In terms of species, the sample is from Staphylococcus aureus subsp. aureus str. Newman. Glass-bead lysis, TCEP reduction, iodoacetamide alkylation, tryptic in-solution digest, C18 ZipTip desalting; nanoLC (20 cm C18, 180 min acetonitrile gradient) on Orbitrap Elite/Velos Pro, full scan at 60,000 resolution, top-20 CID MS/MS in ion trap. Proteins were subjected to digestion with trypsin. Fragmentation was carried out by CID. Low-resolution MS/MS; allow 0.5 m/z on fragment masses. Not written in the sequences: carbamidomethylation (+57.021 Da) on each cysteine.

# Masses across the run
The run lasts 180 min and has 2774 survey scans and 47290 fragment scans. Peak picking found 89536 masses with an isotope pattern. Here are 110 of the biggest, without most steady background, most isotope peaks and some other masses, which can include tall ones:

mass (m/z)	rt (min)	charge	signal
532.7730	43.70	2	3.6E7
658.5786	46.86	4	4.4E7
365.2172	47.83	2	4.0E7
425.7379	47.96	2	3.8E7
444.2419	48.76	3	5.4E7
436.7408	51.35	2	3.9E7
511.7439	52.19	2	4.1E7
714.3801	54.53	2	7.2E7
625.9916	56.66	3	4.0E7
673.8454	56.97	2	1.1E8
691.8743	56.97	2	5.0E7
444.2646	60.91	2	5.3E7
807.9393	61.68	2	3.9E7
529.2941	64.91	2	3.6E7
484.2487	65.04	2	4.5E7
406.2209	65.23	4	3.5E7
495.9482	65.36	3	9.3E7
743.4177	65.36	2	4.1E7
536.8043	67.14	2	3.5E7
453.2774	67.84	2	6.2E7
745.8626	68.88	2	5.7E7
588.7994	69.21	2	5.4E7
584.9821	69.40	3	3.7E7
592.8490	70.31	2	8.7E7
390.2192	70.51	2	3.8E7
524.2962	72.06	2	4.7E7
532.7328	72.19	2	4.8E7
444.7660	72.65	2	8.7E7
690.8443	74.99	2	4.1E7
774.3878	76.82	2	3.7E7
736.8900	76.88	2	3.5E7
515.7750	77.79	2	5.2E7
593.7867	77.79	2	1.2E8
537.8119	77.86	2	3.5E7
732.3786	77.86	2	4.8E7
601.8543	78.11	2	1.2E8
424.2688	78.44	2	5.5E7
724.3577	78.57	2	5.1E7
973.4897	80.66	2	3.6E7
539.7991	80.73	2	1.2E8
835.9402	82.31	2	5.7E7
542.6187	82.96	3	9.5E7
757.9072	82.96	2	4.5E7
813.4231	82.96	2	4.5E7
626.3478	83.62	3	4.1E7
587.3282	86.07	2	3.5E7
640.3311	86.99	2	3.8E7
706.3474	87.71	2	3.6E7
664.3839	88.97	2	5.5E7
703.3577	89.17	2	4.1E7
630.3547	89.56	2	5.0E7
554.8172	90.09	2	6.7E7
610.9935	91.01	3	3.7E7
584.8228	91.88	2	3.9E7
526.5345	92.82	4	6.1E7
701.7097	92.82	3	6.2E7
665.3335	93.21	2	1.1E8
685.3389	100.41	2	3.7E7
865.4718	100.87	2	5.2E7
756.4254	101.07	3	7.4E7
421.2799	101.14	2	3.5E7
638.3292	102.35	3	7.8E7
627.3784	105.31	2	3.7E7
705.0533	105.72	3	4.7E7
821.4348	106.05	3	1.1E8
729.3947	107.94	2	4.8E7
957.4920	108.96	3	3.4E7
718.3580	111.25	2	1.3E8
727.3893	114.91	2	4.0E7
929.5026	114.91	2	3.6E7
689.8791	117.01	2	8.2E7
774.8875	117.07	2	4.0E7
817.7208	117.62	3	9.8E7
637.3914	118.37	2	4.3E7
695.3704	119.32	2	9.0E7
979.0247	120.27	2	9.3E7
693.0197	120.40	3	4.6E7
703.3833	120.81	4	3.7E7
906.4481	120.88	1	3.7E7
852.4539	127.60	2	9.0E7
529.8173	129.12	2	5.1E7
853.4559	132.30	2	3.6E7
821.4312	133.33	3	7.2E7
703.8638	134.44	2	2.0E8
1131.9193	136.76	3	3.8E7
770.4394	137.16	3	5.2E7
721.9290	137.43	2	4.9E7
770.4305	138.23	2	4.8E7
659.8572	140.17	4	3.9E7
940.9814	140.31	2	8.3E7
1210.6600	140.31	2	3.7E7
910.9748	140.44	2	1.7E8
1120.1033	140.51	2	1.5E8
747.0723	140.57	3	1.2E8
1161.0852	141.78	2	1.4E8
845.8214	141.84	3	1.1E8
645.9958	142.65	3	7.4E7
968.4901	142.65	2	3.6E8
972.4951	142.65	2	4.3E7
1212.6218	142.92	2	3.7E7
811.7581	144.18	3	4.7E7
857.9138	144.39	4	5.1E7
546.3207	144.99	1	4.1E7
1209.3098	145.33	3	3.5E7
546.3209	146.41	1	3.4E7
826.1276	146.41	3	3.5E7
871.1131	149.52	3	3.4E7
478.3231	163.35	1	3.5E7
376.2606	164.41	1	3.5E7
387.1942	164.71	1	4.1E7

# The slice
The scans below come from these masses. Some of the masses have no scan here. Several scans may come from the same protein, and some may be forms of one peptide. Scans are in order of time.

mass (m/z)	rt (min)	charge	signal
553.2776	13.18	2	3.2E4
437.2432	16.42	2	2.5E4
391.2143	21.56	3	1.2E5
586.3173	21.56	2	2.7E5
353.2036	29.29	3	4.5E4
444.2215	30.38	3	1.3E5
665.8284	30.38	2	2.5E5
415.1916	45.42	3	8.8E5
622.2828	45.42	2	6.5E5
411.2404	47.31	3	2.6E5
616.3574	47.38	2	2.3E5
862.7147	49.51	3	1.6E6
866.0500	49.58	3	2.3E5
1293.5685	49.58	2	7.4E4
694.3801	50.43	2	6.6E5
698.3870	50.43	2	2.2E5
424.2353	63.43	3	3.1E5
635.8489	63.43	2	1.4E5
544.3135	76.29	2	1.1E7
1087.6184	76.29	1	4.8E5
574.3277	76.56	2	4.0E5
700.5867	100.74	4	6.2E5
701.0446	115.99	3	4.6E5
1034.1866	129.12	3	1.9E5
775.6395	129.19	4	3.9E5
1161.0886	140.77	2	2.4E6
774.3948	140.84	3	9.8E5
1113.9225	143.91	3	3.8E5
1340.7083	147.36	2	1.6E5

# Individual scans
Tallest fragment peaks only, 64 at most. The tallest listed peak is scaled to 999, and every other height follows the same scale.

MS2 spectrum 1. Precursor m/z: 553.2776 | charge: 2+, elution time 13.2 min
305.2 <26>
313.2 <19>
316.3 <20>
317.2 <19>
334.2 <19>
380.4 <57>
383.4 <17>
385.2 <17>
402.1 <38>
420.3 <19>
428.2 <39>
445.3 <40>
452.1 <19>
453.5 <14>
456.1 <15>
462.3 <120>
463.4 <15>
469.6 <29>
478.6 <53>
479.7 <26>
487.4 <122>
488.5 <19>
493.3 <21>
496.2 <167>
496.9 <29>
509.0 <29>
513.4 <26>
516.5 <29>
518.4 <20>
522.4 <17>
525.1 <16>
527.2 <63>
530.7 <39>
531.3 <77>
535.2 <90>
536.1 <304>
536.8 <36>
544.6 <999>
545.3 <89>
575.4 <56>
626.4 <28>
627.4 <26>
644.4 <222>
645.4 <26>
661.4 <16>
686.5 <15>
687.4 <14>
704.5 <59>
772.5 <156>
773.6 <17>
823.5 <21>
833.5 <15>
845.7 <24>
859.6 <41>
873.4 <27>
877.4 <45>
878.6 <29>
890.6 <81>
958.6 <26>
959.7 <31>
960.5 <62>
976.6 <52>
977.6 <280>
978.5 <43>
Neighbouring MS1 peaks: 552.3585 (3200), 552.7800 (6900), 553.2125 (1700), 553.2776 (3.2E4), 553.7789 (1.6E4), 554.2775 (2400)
Peak identities: y3 at 334.2 | y4 at 462.3 | y5 at 575.4 | y6 at 704.5 | y8 at 890.6 | y9 at 977.6 | b5 at 531.3 | b6 at 644.4 | b7 at 772.5 | b8 at 859.6 | b9 2+ at 487.4 | y8-NH3 at 873.4 | y9-NH3 at 960.5 | b5-H2O at 513.4 | b6-H2O at 626.4 | precursor-H2O 2+ at 544.6 | y4 isotope at 463.4 | b6 isotope at 645.4 | b7 isotope at 773.6 | y9 isotope at 978.5
Best match: KSGEEIKSNN
Est. probability: 99%
From: Large ribosomal subunit protein uL24 (rplX, A6QJ81)

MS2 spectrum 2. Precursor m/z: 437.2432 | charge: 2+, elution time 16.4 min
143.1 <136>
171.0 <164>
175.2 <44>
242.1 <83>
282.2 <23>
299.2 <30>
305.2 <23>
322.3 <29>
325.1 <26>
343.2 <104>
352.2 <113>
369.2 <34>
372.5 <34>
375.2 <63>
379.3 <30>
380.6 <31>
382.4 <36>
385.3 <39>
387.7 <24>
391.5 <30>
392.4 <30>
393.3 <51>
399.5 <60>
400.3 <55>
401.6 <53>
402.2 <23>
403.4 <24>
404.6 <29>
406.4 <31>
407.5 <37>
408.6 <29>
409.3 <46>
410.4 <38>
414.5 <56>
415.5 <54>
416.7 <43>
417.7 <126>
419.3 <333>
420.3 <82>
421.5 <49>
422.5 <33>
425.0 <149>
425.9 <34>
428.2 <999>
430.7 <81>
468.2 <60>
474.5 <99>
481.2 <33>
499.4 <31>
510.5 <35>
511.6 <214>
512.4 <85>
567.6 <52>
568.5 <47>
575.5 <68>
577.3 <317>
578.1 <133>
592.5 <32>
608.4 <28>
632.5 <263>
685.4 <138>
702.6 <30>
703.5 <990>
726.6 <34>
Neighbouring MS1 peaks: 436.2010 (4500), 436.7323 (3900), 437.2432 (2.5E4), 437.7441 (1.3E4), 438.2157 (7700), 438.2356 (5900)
Peak identities: y3 at 375.2 | y4 at 474.5 | y5 at 575.5 | y6 at 632.5 | y7 at 703.5 | y7 2+ at 352.2 | b2 at 171.0 | b3 at 242.1 | b4 at 299.2 | b6 at 499.4 | y7-H2O at 685.4 | b5-H2O at 382.4 | a2 at 143.1 | precursor-H2O 2+ at 428.2
Best match: AVAGTVNNK
Est. probability: 99%
From: Molybdenum cofactor biosynthesis protein B (moaB, P65406)

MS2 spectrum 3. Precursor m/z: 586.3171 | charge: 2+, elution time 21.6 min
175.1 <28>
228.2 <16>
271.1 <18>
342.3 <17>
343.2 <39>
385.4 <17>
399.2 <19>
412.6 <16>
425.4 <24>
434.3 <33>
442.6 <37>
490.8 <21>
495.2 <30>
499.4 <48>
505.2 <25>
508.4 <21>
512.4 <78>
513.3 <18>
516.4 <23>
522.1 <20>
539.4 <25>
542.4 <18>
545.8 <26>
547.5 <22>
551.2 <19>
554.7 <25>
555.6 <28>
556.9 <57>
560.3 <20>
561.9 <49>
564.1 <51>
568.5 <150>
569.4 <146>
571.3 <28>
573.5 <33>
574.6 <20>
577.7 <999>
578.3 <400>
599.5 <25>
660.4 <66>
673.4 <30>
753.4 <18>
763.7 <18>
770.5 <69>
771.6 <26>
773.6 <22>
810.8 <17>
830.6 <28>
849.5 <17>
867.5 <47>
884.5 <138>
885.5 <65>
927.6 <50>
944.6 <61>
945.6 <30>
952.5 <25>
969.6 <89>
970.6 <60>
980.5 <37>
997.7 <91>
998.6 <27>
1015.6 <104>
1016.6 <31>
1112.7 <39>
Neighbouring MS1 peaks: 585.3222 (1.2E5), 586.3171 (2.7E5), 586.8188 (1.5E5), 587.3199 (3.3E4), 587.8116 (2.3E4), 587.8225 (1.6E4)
Peak identities: y1 at 175.1 | y4 at 516.4 | y5 at 573.5 | y6 at 660.4 | y7 at 773.6 | y8 at 830.6 | y9 at 944.6 | y10 at 1015.6 | y10 2+ at 508.4 | b2 at 228.2 | b5 at 512.4 | b6 at 599.5 | b8 at 770.5 | b9 at 884.5 | b10 at 997.7 | y9-NH3 at 927.6 | b9-NH3 at 867.5 | b10-NH3 at 980.5 | a10 at 969.6 | precursor-H2O 2+ at 577.7 | b5 isotope at 513.3 | b8 isotope at 771.6 | b9 isotope at 885.5 | y9 isotope at 945.6 | y10 isotope at 1016.6
Best match: RANGLSGNNIR
Est. probability: 99%
From: Elastin-binding protein EbpS (ebpS, A6QH29)

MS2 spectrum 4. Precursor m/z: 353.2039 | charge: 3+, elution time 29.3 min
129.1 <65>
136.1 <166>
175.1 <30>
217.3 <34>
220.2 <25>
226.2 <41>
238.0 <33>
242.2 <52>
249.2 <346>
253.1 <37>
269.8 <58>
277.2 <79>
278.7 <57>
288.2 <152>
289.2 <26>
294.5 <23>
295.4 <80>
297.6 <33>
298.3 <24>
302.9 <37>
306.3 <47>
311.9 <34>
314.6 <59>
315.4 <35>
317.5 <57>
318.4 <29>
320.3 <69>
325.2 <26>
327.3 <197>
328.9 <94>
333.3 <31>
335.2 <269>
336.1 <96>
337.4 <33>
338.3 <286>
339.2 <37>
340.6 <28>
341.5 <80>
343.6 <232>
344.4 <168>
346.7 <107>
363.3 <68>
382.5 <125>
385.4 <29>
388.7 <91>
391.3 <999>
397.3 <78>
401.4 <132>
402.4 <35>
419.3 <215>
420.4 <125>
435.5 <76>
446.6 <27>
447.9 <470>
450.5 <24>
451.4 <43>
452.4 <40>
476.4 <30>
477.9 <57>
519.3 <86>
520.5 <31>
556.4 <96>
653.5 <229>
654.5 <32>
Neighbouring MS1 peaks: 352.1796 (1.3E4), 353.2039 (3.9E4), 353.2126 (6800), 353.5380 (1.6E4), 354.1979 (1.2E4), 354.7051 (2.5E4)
Peak identities: y1 at 175.1 | y2 at 288.2 | y3 at 419.3 | y4 at 556.4 | y4 2+ at 278.7 | y5 at 653.5 | y5 2+ at 327.3 | y6 2+ at 391.3 | y7 2+ at 447.9 | b2 at 277.2 | b5 2+ at 320.3 | b7 3+ at 295.4 | y3-H2O at 401.4 | a2 at 249.2 | y3-H2O isotope at 402.4 | y5 isotope at 654.5
Best match: YIKPHMIR
Est. probability: 99%
From: Uroporphyrinogen decarboxylase (hemE, A6QI15)

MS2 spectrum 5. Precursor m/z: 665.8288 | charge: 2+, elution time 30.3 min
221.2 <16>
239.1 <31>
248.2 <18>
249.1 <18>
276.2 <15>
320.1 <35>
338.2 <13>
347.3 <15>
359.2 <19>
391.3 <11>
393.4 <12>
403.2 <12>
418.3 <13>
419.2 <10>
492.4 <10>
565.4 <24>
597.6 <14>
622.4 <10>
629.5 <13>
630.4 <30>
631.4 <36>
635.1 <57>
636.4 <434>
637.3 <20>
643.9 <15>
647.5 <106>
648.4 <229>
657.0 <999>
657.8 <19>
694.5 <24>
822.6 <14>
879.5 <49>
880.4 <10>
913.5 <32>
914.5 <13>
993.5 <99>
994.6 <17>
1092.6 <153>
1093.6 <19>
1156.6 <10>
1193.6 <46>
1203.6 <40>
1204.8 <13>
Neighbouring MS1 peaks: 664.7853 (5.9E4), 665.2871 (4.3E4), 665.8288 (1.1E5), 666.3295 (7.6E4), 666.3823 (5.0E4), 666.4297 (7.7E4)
Peak identities: y4 at 565.4 | y5 at 694.5 | y7 at 879.5 | y9 at 1092.6 | y10 at 1193.6 | b2 at 239.1 | b10 at 1156.6 | y8 or b9 at 993.5 | precursor-H2O 2+ at 657.0 | y9 isotope at 1093.6
Best match: HTVNGQENLYR
Est. probability: 99%
From: Elastin-binding protein EbpS (ebpS, A6QH29)

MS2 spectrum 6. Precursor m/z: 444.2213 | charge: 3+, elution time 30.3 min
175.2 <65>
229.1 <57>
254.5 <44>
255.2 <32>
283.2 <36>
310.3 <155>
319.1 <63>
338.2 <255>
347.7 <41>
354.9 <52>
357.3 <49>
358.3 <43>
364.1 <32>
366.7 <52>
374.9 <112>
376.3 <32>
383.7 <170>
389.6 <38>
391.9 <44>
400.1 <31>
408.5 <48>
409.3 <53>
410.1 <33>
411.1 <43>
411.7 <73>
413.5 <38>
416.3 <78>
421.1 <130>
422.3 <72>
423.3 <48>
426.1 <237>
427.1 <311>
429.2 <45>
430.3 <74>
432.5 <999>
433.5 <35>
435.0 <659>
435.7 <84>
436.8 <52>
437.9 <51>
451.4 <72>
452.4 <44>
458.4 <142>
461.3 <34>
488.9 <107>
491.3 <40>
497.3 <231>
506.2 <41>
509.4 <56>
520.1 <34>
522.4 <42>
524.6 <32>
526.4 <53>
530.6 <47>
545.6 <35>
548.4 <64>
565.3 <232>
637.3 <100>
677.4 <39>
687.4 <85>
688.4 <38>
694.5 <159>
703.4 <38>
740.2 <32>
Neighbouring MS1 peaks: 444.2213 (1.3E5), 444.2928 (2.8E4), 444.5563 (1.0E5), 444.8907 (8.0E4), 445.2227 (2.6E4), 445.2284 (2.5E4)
Peak identities: y1 at 175.2 | y3 at 451.4 | y4 at 565.3 | y5 at 694.5 | y5 2+ at 347.7 | y6 2+ at 411.7 | b5 at 509.4 | b5 2+ at 255.2 | b6 at 637.3 | b7 2+ at 383.7 | y4-NH3 at 548.4 | b7-H2O 2+ at 374.9 | a3 or b6-H2O 2+ at 310.3 | y2 or b3 at 338.2 | y8 2+ or b9 2+ at 497.3
Best match: HTVNGQENLYR
Est. probability: 99%
From: Elastin-binding protein EbpS (ebpS, A6QH29)

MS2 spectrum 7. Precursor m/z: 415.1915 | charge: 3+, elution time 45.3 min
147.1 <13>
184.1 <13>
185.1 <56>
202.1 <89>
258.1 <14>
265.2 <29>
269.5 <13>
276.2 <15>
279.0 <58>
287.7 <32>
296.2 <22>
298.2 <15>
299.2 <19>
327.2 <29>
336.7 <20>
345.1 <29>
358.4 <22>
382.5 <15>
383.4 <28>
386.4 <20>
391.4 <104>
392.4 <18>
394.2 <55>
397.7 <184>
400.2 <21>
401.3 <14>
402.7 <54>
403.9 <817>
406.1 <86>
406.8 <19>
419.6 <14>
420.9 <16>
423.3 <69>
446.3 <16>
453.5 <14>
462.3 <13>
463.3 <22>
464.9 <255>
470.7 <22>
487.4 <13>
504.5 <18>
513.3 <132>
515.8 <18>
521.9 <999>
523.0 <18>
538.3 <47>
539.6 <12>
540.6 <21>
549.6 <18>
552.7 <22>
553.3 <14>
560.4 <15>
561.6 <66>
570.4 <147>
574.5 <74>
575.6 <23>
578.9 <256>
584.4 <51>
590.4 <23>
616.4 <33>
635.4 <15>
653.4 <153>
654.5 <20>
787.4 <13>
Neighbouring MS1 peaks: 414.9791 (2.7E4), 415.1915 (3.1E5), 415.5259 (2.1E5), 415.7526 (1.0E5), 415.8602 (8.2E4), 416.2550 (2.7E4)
Peak identities: y3 at 423.3 | y4 at 538.3 | y5 at 653.4 | y5 2+ at 327.2 | y6 2+ at 391.4 | y7 2+ at 464.9 | y8 2+ at 521.9 | y9 2+ at 578.9 | b2 at 202.1 | b4 at 463.3 | b5 2+ at 296.2 | b2-NH3 at 185.1 | y5 isotope at 654.5
Best match: SNNFKDDFEK
Est. probability: 99%
From: Elastin-binding protein EbpS (ebpS, A6QH29)

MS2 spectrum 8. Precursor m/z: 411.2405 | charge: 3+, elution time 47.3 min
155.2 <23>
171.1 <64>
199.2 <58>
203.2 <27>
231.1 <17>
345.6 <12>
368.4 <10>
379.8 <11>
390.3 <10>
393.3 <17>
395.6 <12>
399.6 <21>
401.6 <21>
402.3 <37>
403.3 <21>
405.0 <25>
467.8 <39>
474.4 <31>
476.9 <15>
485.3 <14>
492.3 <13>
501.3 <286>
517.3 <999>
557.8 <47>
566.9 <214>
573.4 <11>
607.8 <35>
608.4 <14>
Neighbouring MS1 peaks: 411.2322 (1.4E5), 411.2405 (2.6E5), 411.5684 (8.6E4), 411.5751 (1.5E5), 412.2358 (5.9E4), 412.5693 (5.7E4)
Peak identities: y8 2+ at 467.8 | y10 2+ at 566.9 | b2 at 199.2 | y10-H2O 2+ at 557.8 | a2 at 171.1 | y9 2+ or y4-H2O at 517.3
Best match: VVVEGVNIM(+15.99)KK
Est. probability: 90%
From: Large ribosomal subunit protein uL24 (rplX, A6QJ81)

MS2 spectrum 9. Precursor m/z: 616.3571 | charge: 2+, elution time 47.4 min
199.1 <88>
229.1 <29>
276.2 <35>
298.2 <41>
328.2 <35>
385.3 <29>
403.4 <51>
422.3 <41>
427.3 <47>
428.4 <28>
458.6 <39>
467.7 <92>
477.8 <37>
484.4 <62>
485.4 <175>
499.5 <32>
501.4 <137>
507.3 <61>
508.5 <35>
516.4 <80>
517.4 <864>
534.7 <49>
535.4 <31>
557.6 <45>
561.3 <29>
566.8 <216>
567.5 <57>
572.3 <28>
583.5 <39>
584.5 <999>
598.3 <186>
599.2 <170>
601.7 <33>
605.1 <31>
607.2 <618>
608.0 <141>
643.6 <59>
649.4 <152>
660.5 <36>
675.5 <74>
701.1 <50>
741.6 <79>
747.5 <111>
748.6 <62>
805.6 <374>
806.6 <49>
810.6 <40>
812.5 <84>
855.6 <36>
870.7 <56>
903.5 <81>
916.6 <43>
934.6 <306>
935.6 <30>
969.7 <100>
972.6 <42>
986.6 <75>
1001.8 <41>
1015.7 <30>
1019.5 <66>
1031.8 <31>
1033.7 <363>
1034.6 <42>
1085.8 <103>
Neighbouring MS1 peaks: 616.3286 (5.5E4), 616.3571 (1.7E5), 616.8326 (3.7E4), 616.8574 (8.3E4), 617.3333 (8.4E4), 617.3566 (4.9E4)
Peak identities: y3 at 422.3 | y4 at 535.4 | y5 at 649.4 | y7 at 805.6 | y7 2+ at 403.4 | y8 at 934.6 | y9 at 1033.7 | y10 2+ at 566.8 | b2 at 199.1 | b3 at 298.2 | b4 at 427.3 | b5 at 484.4 | b6 at 583.5 | b8 at 810.6 | b10 at 1085.8 | y8-H2O at 916.6 | y9-H2O at 1015.7 | y4-H2O or y9 2+ at 517.4 | precursor-H2O 2+ at 607.2 | y7 isotope at 806.6 | y8 isotope at 935.6 | y9 isotope at 1034.6
Best match: VVVEGVNIM(+15.99)KK
Est. probability: 99%
From: Large ribosomal subunit protein uL24 (rplX, A6QJ81)

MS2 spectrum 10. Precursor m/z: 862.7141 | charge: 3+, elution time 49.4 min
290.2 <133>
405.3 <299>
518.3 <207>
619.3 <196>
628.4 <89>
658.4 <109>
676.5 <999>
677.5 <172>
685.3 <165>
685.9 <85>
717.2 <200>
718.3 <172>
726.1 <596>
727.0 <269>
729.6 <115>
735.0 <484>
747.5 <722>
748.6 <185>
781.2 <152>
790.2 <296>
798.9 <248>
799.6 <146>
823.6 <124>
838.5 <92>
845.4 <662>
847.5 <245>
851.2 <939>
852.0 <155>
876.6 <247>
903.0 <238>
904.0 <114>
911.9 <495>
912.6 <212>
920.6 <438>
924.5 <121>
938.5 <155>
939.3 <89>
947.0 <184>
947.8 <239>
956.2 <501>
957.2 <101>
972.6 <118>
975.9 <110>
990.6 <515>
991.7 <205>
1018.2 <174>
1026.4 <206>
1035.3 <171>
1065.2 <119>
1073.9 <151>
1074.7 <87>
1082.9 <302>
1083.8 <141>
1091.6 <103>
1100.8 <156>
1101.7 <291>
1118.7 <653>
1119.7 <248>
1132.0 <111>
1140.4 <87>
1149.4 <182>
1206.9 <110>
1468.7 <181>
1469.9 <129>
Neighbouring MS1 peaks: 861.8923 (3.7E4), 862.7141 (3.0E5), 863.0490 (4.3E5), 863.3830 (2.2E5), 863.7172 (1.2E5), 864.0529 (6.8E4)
Peak identities: y2 at 290.2 | y3 at 405.3 | y4 at 518.3 | y6 at 676.5 | y7 at 747.5 | y8 at 876.6 | y9 at 990.6 | y10 at 1118.7 | b8 at 924.5 | b11 2+ at 628.4 | b12 2+ at 685.3 | b13 at 1468.7 | b13 2+ at 735.0 | b14 2+ at 798.9 | b16 2+ at 920.6 | b17 2+ at 956.2 | b19 2+ at 1035.3 | b20 2+ at 1091.6 | b21 2+ at 1149.4 | b22 2+ at 1206.9 | y6-H2O at 658.4 | b13-H2O 2+ at 726.1 | b14-H2O 2+ at 790.2 | b20-H2O 2+ at 1082.9 | y5 or b11-H2O 2+ at 619.3 | y7 isotope at 748.6 | y9 isotope at 991.7 | y10 isotope at 1119.7
Best match: QVHNESQTSEDNVQNEAGTIDDR
Est. probability: 99%
From: Elastin-binding protein EbpS (ebpS, A6QH29)

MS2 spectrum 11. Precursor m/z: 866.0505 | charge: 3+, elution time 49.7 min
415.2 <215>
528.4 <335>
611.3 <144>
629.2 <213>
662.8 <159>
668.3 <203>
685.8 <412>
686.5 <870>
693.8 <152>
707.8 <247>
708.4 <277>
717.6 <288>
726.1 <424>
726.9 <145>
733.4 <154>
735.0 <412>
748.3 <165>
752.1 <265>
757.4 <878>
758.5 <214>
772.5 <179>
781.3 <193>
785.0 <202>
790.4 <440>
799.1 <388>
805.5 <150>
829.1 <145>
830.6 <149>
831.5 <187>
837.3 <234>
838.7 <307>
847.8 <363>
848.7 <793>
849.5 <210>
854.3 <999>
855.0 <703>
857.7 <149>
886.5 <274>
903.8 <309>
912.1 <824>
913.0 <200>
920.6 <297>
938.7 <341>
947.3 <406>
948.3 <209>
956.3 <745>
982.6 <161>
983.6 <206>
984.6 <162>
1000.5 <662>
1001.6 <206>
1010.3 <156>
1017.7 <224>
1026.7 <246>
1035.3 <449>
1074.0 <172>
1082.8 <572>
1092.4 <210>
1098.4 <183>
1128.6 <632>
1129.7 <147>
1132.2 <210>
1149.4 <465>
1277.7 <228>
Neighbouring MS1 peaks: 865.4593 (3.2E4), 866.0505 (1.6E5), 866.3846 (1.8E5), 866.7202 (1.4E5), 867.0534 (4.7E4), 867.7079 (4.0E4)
Compared with scan 10, this peptide measures about 10.01 Da heavier. Shared peaks include that scan's b13 2+, b14 2+, b16 2+, b17 2+, b19 2+ and b21 2+. Moved by the same mass: scan 10's y3 to 415.2, y4 to 528.4, y6 to 686.5, y7 to 757.4, y8 to 886.5.
Peak identities: y3 at 415.2 | y4 at 528.4 | y6 at 686.5 | y7 at 757.4 | y8 at 886.5 | y9 at 1000.5 | y10 at 1128.6 | y15 2+ at 837.3 | b13 2+ at 735.0 | b14 2+ at 799.1 | b16 2+ at 920.6 | b17 2+ at 956.3 | b19 2+ at 1035.3 | b21 2+ at 1149.4 | y9-H2O at 982.6 | b7-H2O at 805.5 | y9-NH3 or a9 at 983.6 | y7 isotope at 758.5 | y9 isotope at 1001.6 | y10 isotope at 1129.7
Best match: QVHNESQTSEDNVQNEAGTIDDR(+10.01)
Est. probability: 90%
From: Elastin-binding protein EbpS (ebpS, A6QH29)

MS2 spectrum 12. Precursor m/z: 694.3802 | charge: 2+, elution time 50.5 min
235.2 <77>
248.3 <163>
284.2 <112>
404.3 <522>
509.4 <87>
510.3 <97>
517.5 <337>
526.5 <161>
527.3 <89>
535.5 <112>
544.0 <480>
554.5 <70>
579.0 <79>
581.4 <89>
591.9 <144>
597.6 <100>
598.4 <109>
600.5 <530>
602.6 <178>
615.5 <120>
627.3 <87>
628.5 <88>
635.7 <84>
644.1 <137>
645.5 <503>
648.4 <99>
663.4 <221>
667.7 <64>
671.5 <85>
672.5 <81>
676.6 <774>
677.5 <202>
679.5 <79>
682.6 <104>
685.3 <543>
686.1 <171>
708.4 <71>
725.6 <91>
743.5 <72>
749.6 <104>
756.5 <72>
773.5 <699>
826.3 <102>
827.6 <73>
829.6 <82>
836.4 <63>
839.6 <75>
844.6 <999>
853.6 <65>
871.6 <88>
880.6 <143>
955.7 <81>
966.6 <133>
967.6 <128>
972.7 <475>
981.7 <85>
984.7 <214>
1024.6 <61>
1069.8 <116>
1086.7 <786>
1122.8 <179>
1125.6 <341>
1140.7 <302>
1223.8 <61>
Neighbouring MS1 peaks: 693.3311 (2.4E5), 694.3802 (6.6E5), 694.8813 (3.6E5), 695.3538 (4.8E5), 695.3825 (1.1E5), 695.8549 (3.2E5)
Peak identities: y2 at 248.3 | y4 at 404.3 | y5 at 517.5 | y6 at 645.5 | y7 at 773.5 | y8 at 844.6 | y9 at 972.7 | y10 at 1086.7 | y10 2+ at 544.0 | y11 2+ at 600.5 | y12 2+ at 644.1 | b6 at 615.5 | b7 at 743.5 | b8 at 871.6 | b9 at 984.7 | b11 at 1140.7 | y7-NH3 at 756.5 | y8-NH3 at 827.6 | b3-H2O at 284.2 | b6-NH3 at 598.4 | b8-H2O at 853.6 | b9-H2O at 966.6 | b10-NH3 at 1024.6 | b12-H2O at 1223.8 | precursor-H2O 2+ at 685.3
Best match: TSINQAQQLGVTK
Est. probability: 99%
From: Uroporphyrinogen decarboxylase (hemE, A6QI15)

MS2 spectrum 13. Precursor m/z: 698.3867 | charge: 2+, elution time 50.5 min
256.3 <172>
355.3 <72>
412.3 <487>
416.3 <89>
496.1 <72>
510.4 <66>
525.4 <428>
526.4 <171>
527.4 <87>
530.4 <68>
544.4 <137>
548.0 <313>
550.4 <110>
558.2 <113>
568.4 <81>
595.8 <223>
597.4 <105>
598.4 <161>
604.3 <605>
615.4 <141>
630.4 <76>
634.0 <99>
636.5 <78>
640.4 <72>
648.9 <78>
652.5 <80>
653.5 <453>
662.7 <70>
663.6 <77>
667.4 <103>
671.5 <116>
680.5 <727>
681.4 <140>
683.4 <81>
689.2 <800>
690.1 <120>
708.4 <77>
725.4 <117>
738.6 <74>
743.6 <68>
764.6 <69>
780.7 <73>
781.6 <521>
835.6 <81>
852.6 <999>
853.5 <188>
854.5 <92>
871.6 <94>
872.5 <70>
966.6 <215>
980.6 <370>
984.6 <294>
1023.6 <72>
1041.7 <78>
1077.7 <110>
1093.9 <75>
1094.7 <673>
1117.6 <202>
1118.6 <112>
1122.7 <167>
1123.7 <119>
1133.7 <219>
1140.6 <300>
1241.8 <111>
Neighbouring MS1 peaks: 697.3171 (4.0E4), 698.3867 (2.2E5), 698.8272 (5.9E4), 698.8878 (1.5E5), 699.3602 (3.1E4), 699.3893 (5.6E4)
Against scan 12, this peptide measures about 8.01 Da heavier. Recurring here: that scan's b6, b7, b8, b9 and b11. Shifted by that mass: that scan's y2 to 256.3, y4 to 412.3, y5 to 525.4, y6 to 653.5, y7 to 781.6.
Peak identities: y2 at 256.3 | y3 at 355.3 | y4 at 412.3 | y5 at 525.4 | y6 at 653.5 | y7 at 781.6 | y8 at 852.6 | y9 at 980.6 | y10 at 1094.7 | y10 2+ at 548.0 | y11 2+ at 604.3 | b4 at 416.3 | b5 at 544.4 | b6 at 615.4 | b7 at 743.6 | b8 at 871.6 | b9 at 984.6 | b10 at 1041.7 | b11 at 1140.6 | b12 at 1241.8 | y6-NH3 at 636.5 | y7-NH3 at 764.6 | y8-NH3 at 835.6 | y10-NH3 at 1077.7 | b6-H2O at 597.4 | b6-NH3 at 598.4 | b7-H2O at 725.4 | b9-H2O at 966.6 | b10-H2O at 1023.6 | b11-H2O at 1122.7 | precursor-H2O 2+ at 689.2 | y8 isotope at 853.5 | b11-H2O isotope at 1123.7
Best match: TSINQAQQLGVTK(+8.01)
Est. probability: 99%
From: Uroporphyrinogen decarboxylase (hemE, A6QI15)

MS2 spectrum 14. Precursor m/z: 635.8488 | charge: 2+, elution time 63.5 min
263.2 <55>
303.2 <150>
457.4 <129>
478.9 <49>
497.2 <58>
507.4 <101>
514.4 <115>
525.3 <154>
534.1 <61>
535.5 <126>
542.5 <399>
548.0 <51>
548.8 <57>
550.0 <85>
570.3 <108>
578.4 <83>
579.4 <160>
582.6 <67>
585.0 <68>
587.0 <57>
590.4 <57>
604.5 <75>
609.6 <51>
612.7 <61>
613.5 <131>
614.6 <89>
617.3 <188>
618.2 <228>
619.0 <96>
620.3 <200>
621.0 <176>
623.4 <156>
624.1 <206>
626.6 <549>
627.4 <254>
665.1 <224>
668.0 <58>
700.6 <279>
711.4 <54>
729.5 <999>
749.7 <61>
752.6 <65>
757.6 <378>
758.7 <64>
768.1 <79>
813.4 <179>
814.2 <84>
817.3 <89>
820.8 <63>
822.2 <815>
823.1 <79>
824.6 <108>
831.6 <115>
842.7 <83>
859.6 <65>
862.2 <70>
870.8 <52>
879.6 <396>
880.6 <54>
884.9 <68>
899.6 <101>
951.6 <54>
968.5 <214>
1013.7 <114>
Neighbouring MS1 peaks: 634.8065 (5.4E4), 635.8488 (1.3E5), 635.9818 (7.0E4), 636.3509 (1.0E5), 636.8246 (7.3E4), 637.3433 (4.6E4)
Peak identities: y2 at 303.2 | y6 at 729.5 | y7 at 842.7 | y8 at 899.6 | y9 at 1013.7 | y9 2+ at 507.4 | b5 at 542.5 | b7 at 752.6 | b9 at 968.5 | y6-H2O at 711.4 | y7-H2O at 824.6 | b5-NH3 at 525.3 | b9-NH3 at 951.6 | precursor-H2O 2+ at 626.6
Best match: WANGLPLTDKR
Est. probability: 99%
From: Esterase-like protein (NWMN_2251, A0A0H3KA53)

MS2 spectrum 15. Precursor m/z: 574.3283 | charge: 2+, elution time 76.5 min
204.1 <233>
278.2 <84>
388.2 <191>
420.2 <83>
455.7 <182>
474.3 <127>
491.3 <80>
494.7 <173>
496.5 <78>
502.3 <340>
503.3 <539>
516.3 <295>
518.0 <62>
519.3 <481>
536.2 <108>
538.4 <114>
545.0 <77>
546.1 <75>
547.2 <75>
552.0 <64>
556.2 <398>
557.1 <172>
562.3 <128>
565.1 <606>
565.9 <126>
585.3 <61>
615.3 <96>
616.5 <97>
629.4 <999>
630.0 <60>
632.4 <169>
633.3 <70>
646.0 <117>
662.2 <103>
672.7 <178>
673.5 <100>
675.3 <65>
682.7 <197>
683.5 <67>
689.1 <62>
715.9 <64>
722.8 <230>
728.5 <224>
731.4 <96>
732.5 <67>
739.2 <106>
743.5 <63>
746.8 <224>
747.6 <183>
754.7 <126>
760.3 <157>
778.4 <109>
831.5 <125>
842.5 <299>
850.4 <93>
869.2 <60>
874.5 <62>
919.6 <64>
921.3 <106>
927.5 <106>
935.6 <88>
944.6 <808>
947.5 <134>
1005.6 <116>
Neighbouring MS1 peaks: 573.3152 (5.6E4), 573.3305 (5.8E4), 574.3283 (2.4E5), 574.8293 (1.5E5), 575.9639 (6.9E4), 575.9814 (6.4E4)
Peak identities: y2 at 204.1 | y4 at 388.2 | y5 at 516.3 | y6 at 629.4 | y7 at 728.5 | y8 at 842.5 | y9 at 1005.6 | y9 2+ at 503.3 | b4 at 420.2 | b5 at 519.3 | b6 at 632.4 | b7 at 760.3 | b8 at 831.5 | b9 at 944.6 | b5-NH3 at 502.3 | b6-NH3 at 615.3 | b7-NH3 at 743.5 | b9-NH3 at 927.5 | a3 at 278.2 | a5 at 491.3 | precursor-H2O 2+ at 565.1 | b6 isotope at 633.3
Best match: AAYNVIQAIGK
Est. probability: 99%
From: Neutral metalloproteinase (aur, A0A0H3KFC0)

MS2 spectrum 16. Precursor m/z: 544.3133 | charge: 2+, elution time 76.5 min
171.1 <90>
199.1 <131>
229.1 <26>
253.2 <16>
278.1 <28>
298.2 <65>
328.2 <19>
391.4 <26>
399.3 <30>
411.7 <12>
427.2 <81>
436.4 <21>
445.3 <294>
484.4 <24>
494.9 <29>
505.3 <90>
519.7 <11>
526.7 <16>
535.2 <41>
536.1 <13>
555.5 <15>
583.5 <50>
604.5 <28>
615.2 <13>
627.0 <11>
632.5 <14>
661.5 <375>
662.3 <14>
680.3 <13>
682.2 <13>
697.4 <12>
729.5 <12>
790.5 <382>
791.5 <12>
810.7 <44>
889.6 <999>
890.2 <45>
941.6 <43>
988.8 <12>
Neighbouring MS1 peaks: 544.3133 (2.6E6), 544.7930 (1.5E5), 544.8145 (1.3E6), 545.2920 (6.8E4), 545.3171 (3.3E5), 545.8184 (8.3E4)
Relative to scan 9, this peptide measures about 144.09 Da lighter. Shared peaks include scan 9's b2, b3, b4, b5, b6 and b8. Moved by the same mass: that scan's b10 to 941.6 (b9 here), y3 to 278.1 (y2 here), y4 to 391.4 (y3 here), y5 to 505.3 (y4 here), y7 to 661.5 (y6 here).
Peak identities: y2 at 278.1 | y3 at 391.4 | y4 at 505.3 | y5 at 604.5 | y6 at 661.5 | y7 at 790.5 | y8 at 889.6 | y8 2+ at 445.3 | y9 2+ at 494.9 | b2 at 199.1 | b3 at 298.2 | b4 at 427.2 | b5 at 484.4 | b6 at 583.5 | b8 at 810.7 | b9 at 941.6 | y8-H2O 2+ at 436.4 | a2 at 171.1 | a4 at 399.3 | y6 isotope at 662.3 | y7 isotope at 791.5
Best match: VVVEGVNIMK
Est. probability: 99%
From: Large ribosomal subunit protein uL24 (rplX, A6QJ81)

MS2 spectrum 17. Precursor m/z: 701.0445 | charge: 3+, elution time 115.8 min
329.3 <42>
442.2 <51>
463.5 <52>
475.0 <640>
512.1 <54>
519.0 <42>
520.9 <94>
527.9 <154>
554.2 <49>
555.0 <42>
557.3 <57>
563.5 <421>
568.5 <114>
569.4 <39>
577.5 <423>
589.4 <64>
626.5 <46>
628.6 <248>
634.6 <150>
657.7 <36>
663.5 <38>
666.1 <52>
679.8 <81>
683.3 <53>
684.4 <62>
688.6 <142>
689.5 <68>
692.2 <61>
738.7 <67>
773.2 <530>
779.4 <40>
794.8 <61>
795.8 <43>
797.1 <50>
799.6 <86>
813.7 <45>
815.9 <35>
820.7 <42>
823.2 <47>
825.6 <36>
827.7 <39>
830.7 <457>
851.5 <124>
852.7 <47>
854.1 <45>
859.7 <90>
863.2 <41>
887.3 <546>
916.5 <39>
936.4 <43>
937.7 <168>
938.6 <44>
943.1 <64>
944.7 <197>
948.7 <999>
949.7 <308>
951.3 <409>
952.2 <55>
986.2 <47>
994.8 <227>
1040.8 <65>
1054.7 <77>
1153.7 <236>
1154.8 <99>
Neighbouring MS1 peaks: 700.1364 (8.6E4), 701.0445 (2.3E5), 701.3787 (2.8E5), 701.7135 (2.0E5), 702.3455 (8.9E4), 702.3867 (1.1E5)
Peak identities: y5 at 589.4 | y6 at 688.6 | y7 at 851.5 | y8 at 948.7 | y8 2+ at 475.0 | y13 2+ at 773.2 | y14 2+ at 830.7 | y15 2+ at 887.3 | y16 2+ at 951.3 | y16 3+ at 634.6 | y17 2+ at 994.8 | b3 at 329.3 | b5 at 557.3 | b9 at 1054.7 | b9 2+ at 527.9 | b10 at 1153.7 | b10 2+ at 577.5 | b14 2+ at 813.7 | y16-H2O 3+ at 628.6 | b10-H2O 2+ at 568.5 | y6 isotope at 689.5 | y8 isotope at 949.7 | b10 isotope at 1154.8
Best match: LSQIDPERDVPYVLDTIK
Est. probability: 99%
From: Uroporphyrinogen decarboxylase (hemE, A6QI15)

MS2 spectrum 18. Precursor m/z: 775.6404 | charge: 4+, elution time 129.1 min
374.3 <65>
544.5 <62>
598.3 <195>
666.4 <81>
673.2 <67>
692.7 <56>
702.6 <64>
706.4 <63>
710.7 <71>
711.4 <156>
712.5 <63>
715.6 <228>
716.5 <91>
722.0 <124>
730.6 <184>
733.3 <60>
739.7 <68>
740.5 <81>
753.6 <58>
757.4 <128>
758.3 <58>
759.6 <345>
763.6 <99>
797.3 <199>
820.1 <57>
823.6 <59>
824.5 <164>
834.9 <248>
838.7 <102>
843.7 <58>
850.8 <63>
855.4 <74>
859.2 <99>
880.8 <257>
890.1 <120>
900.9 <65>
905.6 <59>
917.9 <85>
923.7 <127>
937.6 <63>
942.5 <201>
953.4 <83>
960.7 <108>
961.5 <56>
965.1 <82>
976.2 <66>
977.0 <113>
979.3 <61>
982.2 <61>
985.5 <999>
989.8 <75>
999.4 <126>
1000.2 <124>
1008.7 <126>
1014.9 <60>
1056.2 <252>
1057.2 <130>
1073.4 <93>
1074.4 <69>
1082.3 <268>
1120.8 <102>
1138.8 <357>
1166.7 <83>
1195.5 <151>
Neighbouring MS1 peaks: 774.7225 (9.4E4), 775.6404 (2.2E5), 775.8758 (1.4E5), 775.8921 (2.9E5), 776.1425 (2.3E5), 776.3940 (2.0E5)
Peak identities: y5 at 598.3 | y6 at 711.4 | y7 at 824.5 | y8 at 937.6 | y25 3+ at 953.4 | b9 at 1120.8 | b12 2+ at 730.6 | b14 2+ at 843.7 | b15 2+ at 900.9 | b17 2+ at 965.1 | b18 2+ at 1008.7 | b19 2+ at 1082.3 | b20 2+ at 1138.8 | b20 3+ at 759.6 | b21 2+ at 1195.5 | b21 3+ at 797.3 | b23 3+ at 880.8 | b26 3+ at 985.5 | y6 isotope at 712.5
Best match: LEHQDRIDIPELPEDAGSFLIIHQGEQ
Est. probability: 99%
From: RNA binding protein involved in ribosome maturation (rapA, A0A7I0YLW8)

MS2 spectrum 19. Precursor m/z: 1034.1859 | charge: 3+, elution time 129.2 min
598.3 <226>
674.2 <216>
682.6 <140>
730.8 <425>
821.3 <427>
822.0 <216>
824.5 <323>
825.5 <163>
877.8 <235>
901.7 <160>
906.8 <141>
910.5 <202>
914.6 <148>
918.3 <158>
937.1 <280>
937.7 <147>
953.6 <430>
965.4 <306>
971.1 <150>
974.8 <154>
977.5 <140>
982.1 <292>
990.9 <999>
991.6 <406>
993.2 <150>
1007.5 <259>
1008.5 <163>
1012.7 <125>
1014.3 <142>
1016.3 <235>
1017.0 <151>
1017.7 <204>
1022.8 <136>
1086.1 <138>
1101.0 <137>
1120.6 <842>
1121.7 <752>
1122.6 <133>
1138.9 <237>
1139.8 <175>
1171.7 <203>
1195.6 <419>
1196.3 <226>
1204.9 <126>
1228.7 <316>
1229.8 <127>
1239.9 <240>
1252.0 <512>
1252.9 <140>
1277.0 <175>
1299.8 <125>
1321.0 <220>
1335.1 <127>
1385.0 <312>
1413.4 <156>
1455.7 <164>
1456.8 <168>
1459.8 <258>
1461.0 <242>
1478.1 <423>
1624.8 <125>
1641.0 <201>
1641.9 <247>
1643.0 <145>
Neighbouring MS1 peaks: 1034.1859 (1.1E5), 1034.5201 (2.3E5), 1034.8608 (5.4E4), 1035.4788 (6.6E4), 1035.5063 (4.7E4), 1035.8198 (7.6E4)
Peak identities: no assignments
Best match: unidentified

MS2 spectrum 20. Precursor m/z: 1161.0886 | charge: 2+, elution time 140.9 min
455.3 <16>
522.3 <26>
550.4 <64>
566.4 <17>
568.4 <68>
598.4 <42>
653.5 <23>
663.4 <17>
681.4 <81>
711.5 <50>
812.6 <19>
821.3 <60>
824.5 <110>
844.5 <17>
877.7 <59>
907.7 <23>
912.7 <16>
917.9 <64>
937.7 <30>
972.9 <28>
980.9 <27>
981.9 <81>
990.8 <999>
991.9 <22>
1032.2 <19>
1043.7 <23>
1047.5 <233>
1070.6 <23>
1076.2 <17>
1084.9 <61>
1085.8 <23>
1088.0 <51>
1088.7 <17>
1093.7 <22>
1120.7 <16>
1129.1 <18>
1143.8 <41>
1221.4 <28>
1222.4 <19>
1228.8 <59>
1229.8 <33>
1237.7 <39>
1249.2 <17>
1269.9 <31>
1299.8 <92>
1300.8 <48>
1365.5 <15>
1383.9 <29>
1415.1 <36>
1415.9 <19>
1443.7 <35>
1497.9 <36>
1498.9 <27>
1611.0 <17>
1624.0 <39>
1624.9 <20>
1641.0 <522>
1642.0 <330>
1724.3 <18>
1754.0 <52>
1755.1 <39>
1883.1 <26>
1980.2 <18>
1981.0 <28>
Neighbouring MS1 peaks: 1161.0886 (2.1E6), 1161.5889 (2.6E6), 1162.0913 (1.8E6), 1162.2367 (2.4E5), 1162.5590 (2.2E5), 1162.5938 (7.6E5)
Compared with scan 18, the neutral mass is about 778.37 Da lighter. Shared peaks include scan 18's y5, y6, y7 and y8.
Peak identities: y5 at 598.4 | y6 at 711.5 | y7 at 824.5 | y8 at 937.7 | y9 at 1084.9 | y11 at 1228.8 | y12 at 1299.8 | y15 at 1641.0 | y15 2+ at 821.3 | y16 at 1754.0 | y16 2+ at 877.7 | y17 at 1883.1 | y18 2+ at 990.8 | y19 2+ at 1047.5 | b5 at 568.4 | b6 at 681.4 | b8 at 907.7 | b10 at 1093.7 | b12 at 1237.7 | b14 at 1497.9 | b15 at 1611.0 | y15-NH3 at 1624.0 | y18-H2O 2+ at 981.9 | b5-H2O at 550.4 | a6 at 653.5 | y9 isotope at 1085.8 | y11 isotope at 1229.8 | y12 isotope at 1300.8 | b14 isotope at 1498.9 | y15-NH3 isotope at 1624.9 | y15 isotope at 1642.0 | y16 isotope at 1755.1
Best match: IDIPELPEDAGSFLIIHQGEQ
Est. probability: 99%
From: RNA binding protein involved in ribosome maturation (rapA, A0A7I0YLW8)

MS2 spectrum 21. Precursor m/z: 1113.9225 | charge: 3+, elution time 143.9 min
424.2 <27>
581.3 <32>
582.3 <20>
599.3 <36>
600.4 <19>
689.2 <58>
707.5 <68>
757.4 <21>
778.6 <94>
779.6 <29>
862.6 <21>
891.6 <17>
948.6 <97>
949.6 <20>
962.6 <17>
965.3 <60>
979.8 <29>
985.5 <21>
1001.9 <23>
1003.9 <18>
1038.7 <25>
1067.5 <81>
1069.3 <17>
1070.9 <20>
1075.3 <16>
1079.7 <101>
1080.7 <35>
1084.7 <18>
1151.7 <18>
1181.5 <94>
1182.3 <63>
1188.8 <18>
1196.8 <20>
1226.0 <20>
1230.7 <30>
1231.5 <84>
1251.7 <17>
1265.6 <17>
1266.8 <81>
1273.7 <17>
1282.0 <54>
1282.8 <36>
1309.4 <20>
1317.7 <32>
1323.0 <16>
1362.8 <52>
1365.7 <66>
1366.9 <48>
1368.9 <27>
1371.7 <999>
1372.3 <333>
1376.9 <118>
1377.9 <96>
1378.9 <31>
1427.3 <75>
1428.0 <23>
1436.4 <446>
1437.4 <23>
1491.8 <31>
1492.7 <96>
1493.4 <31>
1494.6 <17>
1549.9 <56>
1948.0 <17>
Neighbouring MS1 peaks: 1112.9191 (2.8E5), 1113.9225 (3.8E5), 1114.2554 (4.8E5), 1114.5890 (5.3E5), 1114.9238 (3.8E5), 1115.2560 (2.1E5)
Peak identities: y7 at 707.5 | y8 at 778.6 | y9 at 891.6 | y10 at 948.6 | y11 at 1079.7 | y14 at 1376.9 | y14 2+ at 689.2 | y15 at 1491.8 | y20 2+ at 965.3 | y21 2+ at 1038.7 | y22 2+ at 1067.5 | y24 2+ at 1181.5 | y25 2+ at 1230.7 | y28 2+ at 1371.7 | y30 2+ at 1492.7 | b5 at 599.3 | b9 at 979.8 | b23 2+ at 1196.8 | b25 2+ at 1282.0 | b27 2+ at 1365.7 | b5-H2O at 581.3 | b8-H2O at 862.6 | y8 isotope at 779.6 | y10 isotope at 949.6 | y11 isotope at 1080.7 | y14 isotope at 1377.9
Best match: ELNIEPLAVLDGFGSHGVDPSIMGIAPVGAVEK(+8.01)
Est. probability: 98%
From: Probable acetyl-CoA acyltransferase (NWMN_0346, A0A0H3K675)

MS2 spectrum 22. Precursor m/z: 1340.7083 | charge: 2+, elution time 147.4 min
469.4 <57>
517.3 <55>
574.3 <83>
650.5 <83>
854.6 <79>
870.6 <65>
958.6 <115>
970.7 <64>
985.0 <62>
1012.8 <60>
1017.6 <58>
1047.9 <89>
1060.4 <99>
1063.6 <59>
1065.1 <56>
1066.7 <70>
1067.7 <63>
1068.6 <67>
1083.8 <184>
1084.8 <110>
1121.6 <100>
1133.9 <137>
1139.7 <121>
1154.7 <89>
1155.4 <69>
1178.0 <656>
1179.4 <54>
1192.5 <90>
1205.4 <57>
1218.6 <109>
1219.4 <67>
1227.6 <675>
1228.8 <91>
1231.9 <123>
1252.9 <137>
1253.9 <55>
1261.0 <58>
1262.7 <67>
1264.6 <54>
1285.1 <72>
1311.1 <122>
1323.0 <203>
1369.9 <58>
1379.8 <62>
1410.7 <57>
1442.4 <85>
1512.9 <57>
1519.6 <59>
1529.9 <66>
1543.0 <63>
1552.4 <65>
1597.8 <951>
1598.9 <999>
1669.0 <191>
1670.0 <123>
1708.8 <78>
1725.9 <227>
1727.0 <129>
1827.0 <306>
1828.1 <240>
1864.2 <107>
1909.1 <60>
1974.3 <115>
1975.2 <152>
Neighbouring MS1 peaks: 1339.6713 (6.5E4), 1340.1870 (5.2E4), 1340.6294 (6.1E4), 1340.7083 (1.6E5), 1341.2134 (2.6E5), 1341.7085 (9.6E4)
Peak identities: y6 at 574.3 | y10 at 1068.6 | y11 at 1139.7 | y12 at 1252.9 | y15 at 1597.8 | y16 at 1669.0 | y17 at 1725.9 | y18 at 1827.0 | y19 at 1974.3 | y23 2+ at 1178.0 | y24 2+ at 1227.6 | b6 at 650.5 | b8 at 854.6 | b10 at 1012.8 | b11 at 1083.8 | y11-H2O at 1121.6 | b11-NH3 at 1066.7 | b14-H2O at 1410.7 | b11 isotope at 1084.8 | y12 isotope at 1253.9 | y15 isotope at 1598.9 | y16 isotope at 1670.0 | y17 isotope at 1727.0 | y18 isotope at 1828.1 | y19 isotope at 1975.2
Best match: LNVPLIGFTGAPFTLASYMIEGGPSK
Est. probability: 90%
From: Uroporphyrinogen decarboxylase (hemE, A6QI15)

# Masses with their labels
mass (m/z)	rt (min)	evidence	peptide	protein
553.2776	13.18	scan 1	KSGEEIKSNN	rplX
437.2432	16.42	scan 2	AVAGTVNNK	moaB
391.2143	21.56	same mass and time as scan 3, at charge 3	RANGLSGNNIR	ebpS
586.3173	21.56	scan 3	RANGLSGNNIR	ebpS
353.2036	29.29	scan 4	YIKPHMIR	hemE
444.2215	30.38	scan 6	HTVNGQENLYR	ebpS
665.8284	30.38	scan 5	HTVNGQENLYR	ebpS
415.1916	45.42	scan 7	SNNFKDDFEK	ebpS
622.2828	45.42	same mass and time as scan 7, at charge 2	SNNFKDDFEK	ebpS
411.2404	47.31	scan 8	VVVEGVNIM(+15.99)KK	rplX
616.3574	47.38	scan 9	VVVEGVNIM(+15.99)KK	rplX
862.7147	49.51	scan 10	QVHNESQTSEDNVQNEAGTIDDR	ebpS
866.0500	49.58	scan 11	QVHNESQTSEDNVQNEAGTIDDR(+10.01)	ebpS
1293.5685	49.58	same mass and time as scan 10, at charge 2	QVHNESQTSEDNVQNEAGTIDDR	ebpS
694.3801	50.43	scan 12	TSINQAQQLGVTK	hemE
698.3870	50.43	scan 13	TSINQAQQLGVTK(+8.01)	hemE
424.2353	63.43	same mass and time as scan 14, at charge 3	WANGLPLTDKR	Esterase-like protein (A0A0H3KA53)
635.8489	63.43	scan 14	WANGLPLTDKR	Esterase-like protein (A0A0H3KA53)
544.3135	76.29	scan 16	VVVEGVNIMK	rplX
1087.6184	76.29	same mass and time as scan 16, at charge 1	VVVEGVNIMK	rplX
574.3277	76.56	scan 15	AAYNVIQAIGK	aur
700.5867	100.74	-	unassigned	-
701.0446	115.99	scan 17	LSQIDPERDVPYVLDTIK	hemE
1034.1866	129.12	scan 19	unassigned	-
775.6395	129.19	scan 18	LEHQDRIDIPELPEDAGSFLIIHQGEQ	rapA
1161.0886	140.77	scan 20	IDIPELPEDAGSFLIIHQGEQ	rapA
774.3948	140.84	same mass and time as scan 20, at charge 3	IDIPELPEDAGSFLIIHQGEQ	rapA
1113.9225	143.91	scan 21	ELNIEPLAVLDGFGSHGVDPSIMGIAPVGAVEK(+8.01)	Probable acetyl-CoA acyltransferase (A0A0H3K675)
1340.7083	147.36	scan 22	LNVPLIGFTGAPFTLASYMIEGGPSK	hemE

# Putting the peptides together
- Scans 1, 8, 9 and 16: 3 peptides of Large ribosomal subunit protein uL24 (rplX, A6QJ81). These scans cover residues 33-43 and 96-105 of its 105 residues.
- Scans 3, 5, 6, 7, 10 and 11: 4 peptides of Elastin-binding protein EbpS (ebpS, A6QH29). These scans cover residues 2-11, 69-91, 439-449 and 468-478 of its 486 residues.
- Scans 4, 12, 13, 17 and 22: 4 peptides of Uroporphyrinogen decarboxylase (hemE, A6QI15). These scans cover residues 111-128, 135-160, 220-227 and 268-280 of its 345 residues.
- Scans 18 and 20: 2 peptides of RNA binding protein involved in ribosome maturation (rapA, A0A7I0YLW8). These scans cover residues 52-78 of its 78 residues.